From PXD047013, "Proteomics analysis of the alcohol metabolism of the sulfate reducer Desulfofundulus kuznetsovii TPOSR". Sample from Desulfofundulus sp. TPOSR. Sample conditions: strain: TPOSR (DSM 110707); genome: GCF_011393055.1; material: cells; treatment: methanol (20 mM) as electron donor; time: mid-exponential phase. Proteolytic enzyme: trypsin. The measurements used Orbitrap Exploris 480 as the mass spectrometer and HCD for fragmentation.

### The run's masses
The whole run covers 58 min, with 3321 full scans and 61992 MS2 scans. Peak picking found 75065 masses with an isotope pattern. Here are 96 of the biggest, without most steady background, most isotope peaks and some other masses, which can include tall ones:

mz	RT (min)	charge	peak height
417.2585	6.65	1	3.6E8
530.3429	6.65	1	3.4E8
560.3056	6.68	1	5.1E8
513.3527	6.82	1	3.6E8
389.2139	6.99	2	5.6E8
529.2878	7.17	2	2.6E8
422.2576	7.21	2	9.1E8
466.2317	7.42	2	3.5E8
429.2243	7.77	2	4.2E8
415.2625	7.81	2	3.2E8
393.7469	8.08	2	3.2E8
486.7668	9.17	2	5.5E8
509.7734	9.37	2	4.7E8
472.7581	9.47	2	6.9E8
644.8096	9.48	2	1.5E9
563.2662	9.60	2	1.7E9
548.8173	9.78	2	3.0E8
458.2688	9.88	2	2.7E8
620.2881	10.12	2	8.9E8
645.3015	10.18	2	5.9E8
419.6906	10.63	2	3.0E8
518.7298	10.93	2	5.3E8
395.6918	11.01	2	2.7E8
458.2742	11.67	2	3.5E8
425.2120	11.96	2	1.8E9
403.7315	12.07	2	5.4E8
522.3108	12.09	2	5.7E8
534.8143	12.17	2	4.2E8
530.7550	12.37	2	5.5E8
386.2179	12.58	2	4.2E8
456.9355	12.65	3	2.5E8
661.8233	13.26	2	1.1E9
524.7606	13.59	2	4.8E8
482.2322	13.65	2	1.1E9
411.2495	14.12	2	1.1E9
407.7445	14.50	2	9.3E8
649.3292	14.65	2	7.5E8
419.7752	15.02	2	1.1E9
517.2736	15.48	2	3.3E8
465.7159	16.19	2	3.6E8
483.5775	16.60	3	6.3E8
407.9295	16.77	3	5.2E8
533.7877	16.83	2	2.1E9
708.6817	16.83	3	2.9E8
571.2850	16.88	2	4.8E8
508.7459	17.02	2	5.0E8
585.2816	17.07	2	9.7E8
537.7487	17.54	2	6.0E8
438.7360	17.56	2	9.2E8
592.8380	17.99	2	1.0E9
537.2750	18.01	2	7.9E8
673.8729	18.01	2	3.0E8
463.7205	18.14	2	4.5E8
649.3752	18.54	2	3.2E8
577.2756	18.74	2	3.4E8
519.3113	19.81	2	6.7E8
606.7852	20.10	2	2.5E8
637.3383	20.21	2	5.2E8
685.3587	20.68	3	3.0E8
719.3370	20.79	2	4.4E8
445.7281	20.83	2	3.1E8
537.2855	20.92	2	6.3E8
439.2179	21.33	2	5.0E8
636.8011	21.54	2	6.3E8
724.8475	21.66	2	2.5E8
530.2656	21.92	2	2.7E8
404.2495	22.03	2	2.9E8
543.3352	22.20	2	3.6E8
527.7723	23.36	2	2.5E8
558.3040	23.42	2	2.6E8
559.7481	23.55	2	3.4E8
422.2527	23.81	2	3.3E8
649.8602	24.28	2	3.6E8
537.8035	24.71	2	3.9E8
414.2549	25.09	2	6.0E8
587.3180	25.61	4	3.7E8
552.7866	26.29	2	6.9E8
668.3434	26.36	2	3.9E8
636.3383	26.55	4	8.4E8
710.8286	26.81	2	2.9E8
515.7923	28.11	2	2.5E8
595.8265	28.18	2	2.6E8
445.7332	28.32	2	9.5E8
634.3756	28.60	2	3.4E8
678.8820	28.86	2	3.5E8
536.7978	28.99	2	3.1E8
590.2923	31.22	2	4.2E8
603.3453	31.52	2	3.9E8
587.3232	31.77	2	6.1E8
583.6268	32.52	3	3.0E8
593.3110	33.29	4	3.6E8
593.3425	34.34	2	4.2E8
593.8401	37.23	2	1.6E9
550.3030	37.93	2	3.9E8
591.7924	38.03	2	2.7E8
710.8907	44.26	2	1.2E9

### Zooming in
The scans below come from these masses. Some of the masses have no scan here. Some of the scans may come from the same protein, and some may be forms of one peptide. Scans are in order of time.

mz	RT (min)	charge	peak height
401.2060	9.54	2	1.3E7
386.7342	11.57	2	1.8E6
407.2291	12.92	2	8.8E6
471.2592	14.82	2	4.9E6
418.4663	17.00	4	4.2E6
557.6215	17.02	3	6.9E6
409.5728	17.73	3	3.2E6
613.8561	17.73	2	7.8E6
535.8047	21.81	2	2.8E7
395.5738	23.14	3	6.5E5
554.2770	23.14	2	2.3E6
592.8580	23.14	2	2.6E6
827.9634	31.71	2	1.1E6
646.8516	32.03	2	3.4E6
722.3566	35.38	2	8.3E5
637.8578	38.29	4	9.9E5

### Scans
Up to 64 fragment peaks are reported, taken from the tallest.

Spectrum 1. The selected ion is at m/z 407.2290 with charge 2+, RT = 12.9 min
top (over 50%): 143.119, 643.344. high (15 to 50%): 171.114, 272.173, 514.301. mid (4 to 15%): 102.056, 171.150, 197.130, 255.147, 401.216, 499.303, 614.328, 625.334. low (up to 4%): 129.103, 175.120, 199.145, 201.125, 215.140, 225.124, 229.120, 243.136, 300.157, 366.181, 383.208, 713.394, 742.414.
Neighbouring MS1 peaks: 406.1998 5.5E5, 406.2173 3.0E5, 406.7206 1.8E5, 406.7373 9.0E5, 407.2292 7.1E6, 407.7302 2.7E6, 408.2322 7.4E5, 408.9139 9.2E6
Call: AVEIEPR, 99%
From: Tetratricopeptide repeat-containing protein (SAMN02745219_00875, A0A1M6DA09, Desulfofundulus thermosubterraneus) (or a close relative)
Labelled peaks: y1 at 175.120, y2 at 272.173, y3 at 401.216, y4 at 514.301, y5 at 643.344, y6 at 742.414, b2 at 171.114, b3 at 300.157, y2-NH3 at 255.147, y3-H2O at 383.208, y5-H2O at 625.334, a2 at 143.119, int(VE-CO) at 201.125, int(EI-CO) at 215.140, int(EI-H2O) at 225.124, int(VE) at 229.120, int(EI) at 243.136, imm(E) at 102.056

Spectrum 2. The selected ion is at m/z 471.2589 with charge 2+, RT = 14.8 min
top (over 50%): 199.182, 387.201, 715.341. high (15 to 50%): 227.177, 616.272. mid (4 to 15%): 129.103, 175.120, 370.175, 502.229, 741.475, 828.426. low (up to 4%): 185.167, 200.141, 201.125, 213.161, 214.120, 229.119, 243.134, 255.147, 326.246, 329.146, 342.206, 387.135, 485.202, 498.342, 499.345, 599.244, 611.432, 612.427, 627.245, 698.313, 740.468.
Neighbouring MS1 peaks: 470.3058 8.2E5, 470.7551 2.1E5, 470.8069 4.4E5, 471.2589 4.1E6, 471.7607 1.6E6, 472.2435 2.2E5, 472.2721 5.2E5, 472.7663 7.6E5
Call: LIVNDPDR, 99%
From: Uncharacterized conserved protein, contains tandem ACT domains (SAMN02745219_02954, A0A1M6KRE1, Desulfofundulus thermosubterraneus)
Labelled peaks: y1 at 175.120, y3 at 387.201, y4 at 502.229, y5 at 616.272, y6 at 715.341, y7 at 828.426, b2 at 227.177, b3 at 326.246, y3-NH3 at 370.175, y4-NH3 at 485.202, y5-NH3 at 599.244, y6-NH3 at 698.313, a2 at 199.182, int(IV-CO) at 185.167, int(IV) at 213.161, int(VN) at 214.120, int(VND) at 329.146

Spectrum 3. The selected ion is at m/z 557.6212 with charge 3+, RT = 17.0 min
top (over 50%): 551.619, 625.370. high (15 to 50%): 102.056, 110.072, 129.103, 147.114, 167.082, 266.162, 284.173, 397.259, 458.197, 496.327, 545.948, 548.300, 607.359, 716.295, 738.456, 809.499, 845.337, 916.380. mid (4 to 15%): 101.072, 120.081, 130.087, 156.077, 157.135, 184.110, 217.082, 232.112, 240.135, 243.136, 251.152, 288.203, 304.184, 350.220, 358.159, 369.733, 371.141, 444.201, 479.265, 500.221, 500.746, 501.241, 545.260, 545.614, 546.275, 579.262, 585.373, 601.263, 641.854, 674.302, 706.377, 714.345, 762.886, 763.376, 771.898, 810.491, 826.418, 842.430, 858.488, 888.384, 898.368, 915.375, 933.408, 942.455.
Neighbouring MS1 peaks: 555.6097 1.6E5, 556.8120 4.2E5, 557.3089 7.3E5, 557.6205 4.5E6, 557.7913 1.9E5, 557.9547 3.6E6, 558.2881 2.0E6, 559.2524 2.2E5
Call: QMEKTDEAIEVLHK, 99%
From: Tetratricopeptide repeat-containing protein (SAMN02745219_00875, A0A1M6DA09, Desulfofundulus thermosubterraneus)
Labelled peaks: y1 at 147.114, y2 at 284.173, y3 at 397.259, y4 at 496.327, y5 at 625.370, y6 at 738.456, y6++ at 369.733, y7 at 809.499, y11++ at 641.854, y12++ at 706.377, y13++ at 771.898, b8 at 933.408, b13++ at 762.886, y1-H2O at 129.103, y1-NH3 at 130.087, y2-H2O at 266.162, y5-H2O at 607.359, y5-H2O++ at 304.184, y13-NH3++ at 763.376, b3-H2O at 371.141, b4-NH3 at 500.221, b5-NH3 at 601.263, b6-NH3 at 716.295, b6-H2O++ at 358.159, b7-NH3 at 845.337, b8-NH3 at 916.380, b8-H2O++ at 458.197, b10-H2O++ at 579.262, a1 at 101.072, a2 at 232.112, precursor-H2O+++ at 551.619, int(TD) at 217.082, int(IE) at 243.136, int(LH) at 251.152, int(VLH) at 350.220, int(EVLH) at 479.265, imm(E) at 102.056, imm(H) at 110.072

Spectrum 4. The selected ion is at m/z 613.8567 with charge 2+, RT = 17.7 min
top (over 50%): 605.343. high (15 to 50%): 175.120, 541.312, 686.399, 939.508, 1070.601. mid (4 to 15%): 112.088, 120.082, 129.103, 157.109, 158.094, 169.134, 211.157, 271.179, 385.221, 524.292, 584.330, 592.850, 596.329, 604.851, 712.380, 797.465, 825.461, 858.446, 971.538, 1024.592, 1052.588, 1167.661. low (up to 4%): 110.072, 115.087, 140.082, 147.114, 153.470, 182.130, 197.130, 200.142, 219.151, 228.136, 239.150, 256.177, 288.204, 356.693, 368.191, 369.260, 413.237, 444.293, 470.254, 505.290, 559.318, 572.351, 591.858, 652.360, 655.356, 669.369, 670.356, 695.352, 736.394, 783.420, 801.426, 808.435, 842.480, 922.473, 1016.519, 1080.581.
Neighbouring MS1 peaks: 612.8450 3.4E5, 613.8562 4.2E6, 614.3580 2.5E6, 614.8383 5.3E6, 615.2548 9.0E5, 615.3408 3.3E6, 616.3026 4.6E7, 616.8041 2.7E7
Call: RVLGDNGINIR, 99%
From: Uncharacterized conserved protein, contains tandem ACT domains (SAMN02745219_02954, A0A1M6KRE1, Desulfofundulus thermosubterraneus)
Labelled peaks: y1 at 175.120, y2 at 288.204, y5 at 572.351, y6 at 686.399, y7 at 801.426, y8 at 858.446, y9 at 971.538, y10 at 1070.601, b2 at 256.177, b3 at 369.260, b5 at 541.312, b6 at 655.356, b7 at 712.380, b7++ at 356.693, b8 at 825.461, b8++ at 413.237, b9 at 939.508, b9++ at 470.254, b10 at 1052.588, y1-H2O at 157.109, y1-NH3 at 158.094, y2-NH3 at 271.179, y3-NH3 at 385.221, y6-NH3 at 669.369, y7-H2O at 783.420, b2-NH3 at 239.150, b5-NH3 at 524.292, b7-NH3 at 695.352, b8-NH3 at 808.435, b9-NH3 at 922.473, a8 at 797.465, a10 at 1024.592, precursor-H2O++ at 604.851, precursor-NH3++ at 605.343, int(IN-CO) at 200.142, int(IN) at 228.136, imm(R-NH3) at 112.088

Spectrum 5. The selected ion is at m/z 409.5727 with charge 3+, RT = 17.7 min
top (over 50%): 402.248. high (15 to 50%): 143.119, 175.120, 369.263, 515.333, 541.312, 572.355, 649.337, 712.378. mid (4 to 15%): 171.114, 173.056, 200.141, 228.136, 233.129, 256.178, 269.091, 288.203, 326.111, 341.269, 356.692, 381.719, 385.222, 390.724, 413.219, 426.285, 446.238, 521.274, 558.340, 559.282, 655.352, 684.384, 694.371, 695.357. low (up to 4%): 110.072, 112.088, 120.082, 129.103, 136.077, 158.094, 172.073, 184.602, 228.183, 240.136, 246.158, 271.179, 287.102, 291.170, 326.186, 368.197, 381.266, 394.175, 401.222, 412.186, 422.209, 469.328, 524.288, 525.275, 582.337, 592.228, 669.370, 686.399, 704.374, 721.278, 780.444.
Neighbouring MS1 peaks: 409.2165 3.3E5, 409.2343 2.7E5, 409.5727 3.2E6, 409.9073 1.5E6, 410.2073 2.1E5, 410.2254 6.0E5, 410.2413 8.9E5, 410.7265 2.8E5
The same neutral mass as scan 4, at another charge and at about the same time. Shared peaks include that scan's b5, b6, b7, b7++, y1, y2, y5 and y6.
Call: RVLGDNGINIR, 99%
From: Uncharacterized conserved protein, contains tandem ACT domains (SAMN02745219_02954, A0A1M6KRE1, Desulfofundulus thermosubterraneus)
Labelled peaks: y1 at 175.120, y2 at 288.203, y3 at 402.248, y4 at 515.333, y5 at 572.355, y6 at 686.399, b2 at 256.178, b3 at 369.263, b4 at 426.285, b5 at 541.312, b6 at 655.352, b7 at 712.378, b7++ at 356.692, y1-NH3 at 158.094, y2-NH3 at 271.179, y3-NH3 at 385.222, y6-NH3 at 669.370, b2-NH3++ at 120.082, b5-NH3 at 524.288, b7-H2O at 694.371, b7-NH3 at 695.357, a2 at 228.183, a3 at 341.269, a7 at 684.384, int(LG-CO) at 143.119, int(LG) at 171.114, int(NG) at 172.073, int(GD) at 173.056, int(IN-CO) at 200.141, int(IN) at 228.136, int(GDN) at 287.102, imm(R-NH3) at 112.088

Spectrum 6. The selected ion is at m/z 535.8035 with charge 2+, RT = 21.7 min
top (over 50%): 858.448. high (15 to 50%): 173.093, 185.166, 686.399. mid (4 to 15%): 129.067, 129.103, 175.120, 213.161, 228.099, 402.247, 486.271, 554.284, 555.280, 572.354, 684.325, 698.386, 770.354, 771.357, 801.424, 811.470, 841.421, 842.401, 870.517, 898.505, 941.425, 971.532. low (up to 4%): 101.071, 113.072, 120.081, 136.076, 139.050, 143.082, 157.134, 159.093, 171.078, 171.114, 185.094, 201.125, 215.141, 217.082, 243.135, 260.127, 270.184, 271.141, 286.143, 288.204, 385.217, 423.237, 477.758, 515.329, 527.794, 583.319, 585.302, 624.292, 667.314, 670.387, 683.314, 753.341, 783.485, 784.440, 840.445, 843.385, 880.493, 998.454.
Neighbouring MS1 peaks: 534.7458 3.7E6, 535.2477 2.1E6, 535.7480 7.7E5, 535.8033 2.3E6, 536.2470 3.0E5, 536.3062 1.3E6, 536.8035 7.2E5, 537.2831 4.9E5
Against scan 5, the neutral mass is about 156.10 Da lighter. Shared peaks include scan 5's y1, y2, y3, y4, y5 and y6. Shifted by that mass: scan 5's b3 to 213.161 (b2 here), b4 to 270.184 (b3 here).
Call: VLGDNGINIR, 99%
From: Uncharacterized conserved protein, contains tandem ACT domains (SAMN02745219_02954, A0A1M6KRE1, Desulfofundulus thermosubterraneus)
Labelled peaks: y1 at 175.120, y2 at 288.204, y3 at 402.247, y4 at 515.329, y5 at 572.354, y6 at 686.399, y7 at 801.424, y8 at 858.448, y9 at 971.532, y9++ at 486.271, b2 at 213.161, b3 at 270.184, y3-NH3 at 385.217, y8-H2O at 840.445, y8-NH3 at 841.421, y9-NH3++ at 477.758, a2 at 185.166, int(LG) at 171.114, int(LGD) at 286.143

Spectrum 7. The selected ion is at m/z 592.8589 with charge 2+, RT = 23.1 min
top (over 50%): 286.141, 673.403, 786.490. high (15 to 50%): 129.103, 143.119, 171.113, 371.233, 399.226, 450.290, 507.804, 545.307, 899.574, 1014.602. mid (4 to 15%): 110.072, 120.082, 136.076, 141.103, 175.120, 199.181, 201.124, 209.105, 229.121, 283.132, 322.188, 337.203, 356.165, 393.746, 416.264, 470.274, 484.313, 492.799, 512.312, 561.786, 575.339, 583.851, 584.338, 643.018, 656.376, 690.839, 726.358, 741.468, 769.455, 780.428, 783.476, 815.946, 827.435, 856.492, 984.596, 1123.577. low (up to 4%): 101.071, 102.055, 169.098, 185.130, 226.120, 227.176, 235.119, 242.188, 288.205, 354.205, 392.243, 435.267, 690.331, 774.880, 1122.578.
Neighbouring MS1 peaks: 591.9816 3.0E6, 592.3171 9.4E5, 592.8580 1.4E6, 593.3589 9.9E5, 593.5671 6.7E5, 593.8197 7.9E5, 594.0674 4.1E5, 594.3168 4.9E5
Call: GIDLIKEQIR, 99%
From: Biotin carboxylase (SAMN02745219_01776, A0A1M6GLE0, Desulfofundulus thermosubterraneus)
Labelled peaks: y1 at 175.120, y2 at 288.205, y3 at 416.264, y4 at 545.307, y5 at 673.403, y5++ at 337.203, y6 at 786.490, y6++ at 393.746, y7 at 899.574, y7++ at 450.290, y8 at 1014.602, y8++ at 507.804, b2 at 171.113, b3 at 286.141, b4 at 399.226, b5 at 512.312, b7 at 769.455, y5-NH3 at 656.376, a2 at 143.119, a4 at 371.233, a5 at 484.313, precursor-H2O++ at 583.851, precursor-NH3++ at 584.338, int(LI-CO) at 199.181, int(ID-CO) at 201.124, int(LI) at 227.176, int(ID) at 229.121, int(IK) at 242.188, imm(Q) at 101.071, imm(E) at 102.055

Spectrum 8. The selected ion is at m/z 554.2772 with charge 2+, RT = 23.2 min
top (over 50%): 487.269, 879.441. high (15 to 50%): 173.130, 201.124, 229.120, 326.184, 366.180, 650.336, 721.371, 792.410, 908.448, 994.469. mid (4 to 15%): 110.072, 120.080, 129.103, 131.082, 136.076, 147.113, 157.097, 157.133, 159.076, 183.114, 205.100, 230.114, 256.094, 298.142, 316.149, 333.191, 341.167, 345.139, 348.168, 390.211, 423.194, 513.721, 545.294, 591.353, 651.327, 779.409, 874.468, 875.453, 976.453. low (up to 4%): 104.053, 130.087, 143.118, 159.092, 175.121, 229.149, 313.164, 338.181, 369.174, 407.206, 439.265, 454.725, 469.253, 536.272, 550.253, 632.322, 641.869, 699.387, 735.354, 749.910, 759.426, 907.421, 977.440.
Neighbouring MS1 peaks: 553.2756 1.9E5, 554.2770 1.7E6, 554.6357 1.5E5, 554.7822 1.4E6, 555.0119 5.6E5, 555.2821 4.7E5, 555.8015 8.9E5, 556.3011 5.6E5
Call: LDSAAYPGWK, 90%
From: Biotin carboxylase (SAMN02745219_01776, A0A1M6GLE0, Desulfofundulus thermosubterraneus)
Labelled peaks: y1 at 147.113, y2 at 333.191, y3 at 390.211, y4 at 487.269, y5 at 650.336, y6 at 721.371, y7 at 792.410, y8 at 879.441, y9 at 994.469, b2 at 229.120, b3 at 316.149, y1-H2O at 129.103, y1-NH3 at 130.087, y9-H2O at 976.453, y9-NH3 at 977.440, b3-H2O at 298.142, b4-H2O at 369.174, a2 at 201.124, int(SA-CO) at 131.082, int(SA) at 159.076, int(SAA) at 230.114, imm(Y) at 136.076, imm(W) at 159.092

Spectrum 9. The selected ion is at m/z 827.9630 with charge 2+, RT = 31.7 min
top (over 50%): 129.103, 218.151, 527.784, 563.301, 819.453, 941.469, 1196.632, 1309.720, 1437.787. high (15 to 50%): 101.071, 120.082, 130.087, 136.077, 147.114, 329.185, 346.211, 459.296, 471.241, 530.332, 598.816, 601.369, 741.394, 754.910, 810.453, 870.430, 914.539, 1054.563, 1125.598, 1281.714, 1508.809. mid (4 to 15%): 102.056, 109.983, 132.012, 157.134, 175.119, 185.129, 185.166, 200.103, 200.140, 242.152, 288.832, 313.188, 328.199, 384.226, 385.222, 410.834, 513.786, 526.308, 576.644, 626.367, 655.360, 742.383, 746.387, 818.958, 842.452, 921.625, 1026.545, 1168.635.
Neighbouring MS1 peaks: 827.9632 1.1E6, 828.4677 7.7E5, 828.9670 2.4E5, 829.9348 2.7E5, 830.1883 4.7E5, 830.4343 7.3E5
Call: RVEQLDEAIAALQAK, 99%
From: a variant or close relative of Uncharacterized conserved protein, contains tandem ACT domains (SAMN02745219_02954, A0A1M6KRE1, Desulfofundulus thermosubterraneus)
Labelled peaks: y1 at 147.114, y2 at 218.151, y3 at 346.211, y4 at 459.296, y5 at 530.332, y6 at 601.369, y9 at 914.539, b3 at 385.222, b5 at 626.367, b6 at 741.394, b7 at 870.430, b8 at 941.469, b8++ at 471.241, b9 at 1054.563, b9++ at 527.784, b10 at 1125.598, b10++ at 563.301, b11 at 1196.632, b11++ at 598.816, b12 at 1309.720, b12++ at 655.360, b13 at 1437.787, b14 at 1508.809, b14++ at 754.910, y1-H2O at 129.103, y1-NH3 at 130.087, y2-H2O at 200.140, y3-H2O at 328.199, y3-NH3 at 329.185, a11 at 1168.635, precursor-H2O++ at 818.958, precursor-NH3++ at 819.453, int(AI-CO) at 157.134, int(AI) at 185.129, int(QA) at 200.103, int(QL) at 242.152, int(ALQ) at 313.188, int(AALQ) at 384.226, imm(Q) at 101.071, imm(E) at 102.056

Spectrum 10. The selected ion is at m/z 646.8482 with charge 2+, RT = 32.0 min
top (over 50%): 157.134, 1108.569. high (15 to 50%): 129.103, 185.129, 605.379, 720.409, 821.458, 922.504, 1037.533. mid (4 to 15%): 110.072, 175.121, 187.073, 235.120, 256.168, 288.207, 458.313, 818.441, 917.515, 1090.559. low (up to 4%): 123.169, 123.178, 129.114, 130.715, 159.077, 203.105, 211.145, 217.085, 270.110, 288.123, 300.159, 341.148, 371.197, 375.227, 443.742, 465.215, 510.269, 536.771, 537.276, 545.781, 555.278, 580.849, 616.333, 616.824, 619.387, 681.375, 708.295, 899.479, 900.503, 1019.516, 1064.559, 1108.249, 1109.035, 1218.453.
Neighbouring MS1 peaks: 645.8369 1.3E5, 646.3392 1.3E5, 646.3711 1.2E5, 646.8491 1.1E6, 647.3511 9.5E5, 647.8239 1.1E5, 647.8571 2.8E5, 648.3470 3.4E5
Call: AIADTTDFGILR, 99%
From: Uncharacterized conserved protein, contains tandem ACT domains (SAMN02745219_02954, A0A1M6KRE1, Desulfofundulus thermosubterraneus)
Labelled peaks: y1 at 175.121, y2 at 288.207, y4 at 458.313, y5 at 605.379, y6 at 720.409, y7 at 821.458, y8 at 922.504, y9 at 1037.533, y10 at 1108.569, b2 at 185.129, b3 at 256.168, b4 at 371.197, y9-H2O at 1019.516, y9-H2O++ at 510.269, y10-H2O at 1090.559, y10-H2O++ at 545.781, b6-H2O at 555.278, a2 at 157.134, int(AD-CO) at 159.077, int(AD) at 187.073, int(TT) at 203.105, int(DT) at 217.085, int(ADT-H2O) at 270.110, int(ADT) at 288.123, int(IAD) at 300.159, imm(R) at 129.114

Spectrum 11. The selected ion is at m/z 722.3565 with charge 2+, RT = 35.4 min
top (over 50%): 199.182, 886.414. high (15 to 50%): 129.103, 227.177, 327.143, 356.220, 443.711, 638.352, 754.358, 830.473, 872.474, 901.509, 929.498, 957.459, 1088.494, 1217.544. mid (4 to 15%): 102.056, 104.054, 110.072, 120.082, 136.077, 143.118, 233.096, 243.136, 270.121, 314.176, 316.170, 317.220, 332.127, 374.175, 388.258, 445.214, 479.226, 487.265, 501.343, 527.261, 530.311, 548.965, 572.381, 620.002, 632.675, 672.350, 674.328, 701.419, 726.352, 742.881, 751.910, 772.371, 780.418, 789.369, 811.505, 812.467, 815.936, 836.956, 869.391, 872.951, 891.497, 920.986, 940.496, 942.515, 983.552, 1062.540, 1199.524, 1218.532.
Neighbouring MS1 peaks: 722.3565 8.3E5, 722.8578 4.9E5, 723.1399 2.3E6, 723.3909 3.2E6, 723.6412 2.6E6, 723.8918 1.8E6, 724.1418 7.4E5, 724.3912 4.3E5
Call: LLEMAPDFSLGHN, 99%
From: Tetratricopeptide repeat-containing protein (SAMN02745219_00875, A0A1M6DA09, Desulfofundulus thermosubterraneus)
Labelled peaks: y2 at 270.121, y3 at 327.143, y5 at 527.261, y6 at 674.328, y7 at 789.369, y8 at 886.414, y8++ at 443.711, y9 at 957.459, y9++ at 479.226, y10 at 1088.494, y11 at 1217.544, b2 at 227.177, b3 at 356.220, b4 at 487.265, y8-NH3 at 869.391, y11-H2O at 1199.524, a2 at 199.182, int(LE) at 243.136, int(LEM) at 374.175, int(LEMA) at 445.214, imm(E) at 102.056, imm(M) at 104.054, imm(H) at 110.072, imm(F) at 120.082

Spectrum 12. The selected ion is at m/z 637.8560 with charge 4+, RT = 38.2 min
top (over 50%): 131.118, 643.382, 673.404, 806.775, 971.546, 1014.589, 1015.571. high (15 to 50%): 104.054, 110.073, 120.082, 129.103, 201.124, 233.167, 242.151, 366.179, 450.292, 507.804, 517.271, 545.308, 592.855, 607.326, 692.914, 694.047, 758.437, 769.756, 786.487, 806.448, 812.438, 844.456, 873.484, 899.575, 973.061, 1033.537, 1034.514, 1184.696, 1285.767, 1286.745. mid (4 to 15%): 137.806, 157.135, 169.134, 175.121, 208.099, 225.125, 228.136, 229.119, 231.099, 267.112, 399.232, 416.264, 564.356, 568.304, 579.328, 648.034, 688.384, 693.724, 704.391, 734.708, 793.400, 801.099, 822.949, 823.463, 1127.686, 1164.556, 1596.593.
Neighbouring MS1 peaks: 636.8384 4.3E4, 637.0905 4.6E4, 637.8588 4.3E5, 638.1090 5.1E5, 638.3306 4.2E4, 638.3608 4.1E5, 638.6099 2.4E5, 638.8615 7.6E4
Against scan 7, the neutral mass is about 1363.69 Da heavier. The peaks in common include scan 7's y3, y4, y5, y6, y7, y7++, y8 and y8++.
Call: IQVEHPVTEMVTGIDLIKEQIR, 99%
From: Biotin carboxylase (SAMN02745219_01776, A0A1M6GLE0, Desulfofundulus thermosubterraneus)
Labelled peaks: y1 at 175.121, y3 at 416.264, y4 at 545.308, y5 at 673.404, y6 at 786.487, y7 at 899.575, y7++ at 450.292, y8 at 1014.589, y8++ at 507.804, y9 at 1127.686, y9++ at 564.356, y10 at 1184.696, y10++ at 592.855, y11 at 1285.767, y11++ at 643.382, y12++ at 692.914, y13++ at 758.437, y14++ at 822.949, y15++ at 873.484, y17++ at 971.546, y17+++ at 648.034, y18+++ at 693.724, y20+++ at 769.756, y21+++ at 812.438, b2 at 242.151, b5 at 607.326, b9 at 1033.537, b9++ at 517.271, y3-NH3 at 399.232, b2-NH3 at 225.125, a5 at 579.328, int(VT) at 201.124, int(QV) at 228.136, int(VE) at 229.119, int(TE) at 231.099, int(EH) at 267.112, int(VEH) at 366.179, imm(M) at 104.054, imm(H) at 110.073

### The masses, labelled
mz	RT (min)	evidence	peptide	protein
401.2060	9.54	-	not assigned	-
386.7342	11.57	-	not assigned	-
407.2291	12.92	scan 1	AVEIEPR	Tetratricopeptide repeat-containing protein (A0A1M6DA09) (or a close relative)
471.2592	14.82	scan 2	LIVNDPDR	Uncharacterized conserved protein, contains tandem ACT domains (A0A1M6KRE1)
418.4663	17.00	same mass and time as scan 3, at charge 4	QMEKTDEAIEVLHK	Tetratricopeptide repeat-containing protein (A0A1M6DA09)
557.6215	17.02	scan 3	QMEKTDEAIEVLHK	Tetratricopeptide repeat-containing protein (A0A1M6DA09)
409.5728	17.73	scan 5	RVLGDNGINIR	Uncharacterized conserved protein, contains tandem ACT domains (A0A1M6KRE1)
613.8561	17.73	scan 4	RVLGDNGINIR	Uncharacterized conserved protein, contains tandem ACT domains (A0A1M6KRE1)
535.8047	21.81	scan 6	VLGDNGINIR	Uncharacterized conserved protein, contains tandem ACT domains (A0A1M6KRE1)
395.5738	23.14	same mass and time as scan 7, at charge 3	GIDLIKEQIR	Biotin carboxylase (A0A1M6GLE0)
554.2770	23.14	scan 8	LDSAAYPGWK	Biotin carboxylase (A0A1M6GLE0)
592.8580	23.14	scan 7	GIDLIKEQIR	Biotin carboxylase (A0A1M6GLE0)
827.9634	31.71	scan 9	RVEQLDEAIAALQAK	a variant or close relative of Uncharacterized conserved protein, contains tandem ACT domains (A0A1M6KRE1)
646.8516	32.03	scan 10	AIADTTDFGILR	Uncharacterized conserved protein, contains tandem ACT domains (A0A1M6KRE1)
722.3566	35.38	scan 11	LLEMAPDFSLGHN	Tetratricopeptide repeat-containing protein (A0A1M6DA09)
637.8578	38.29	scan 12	IQVEHPVTEMVTGIDLIKEQIR	Biotin carboxylase (A0A1M6GLE0)

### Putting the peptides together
- Scans 1, 3 and 11: 3 peptides of Tetratricopeptide repeat-containing protein (SAMN02745219_00875, A0A1M6DA09, Desulfofundulus thermosubterraneus). These scans cover residues 85-91, 105-118 and 153-165 of its 208 residues. 1 of the peptides could also come from a close relative.
- Scans 2, 4, 5, 6, 9 and 10: 5 peptides of Uncharacterized conserved protein, contains tandem ACT domains (SAMN02745219_02954, A0A1M6KRE1, Desulfofundulus thermosubterraneus) or of its close relatives.
- Scans 7, 8 and 12: 3 peptides of Biotin carboxylase (SAMN02745219_01776, A0A1M6GLE0, Desulfofundulus thermosubterraneus). These scans cover residues 293-314 and 368-377 of its 448 residues.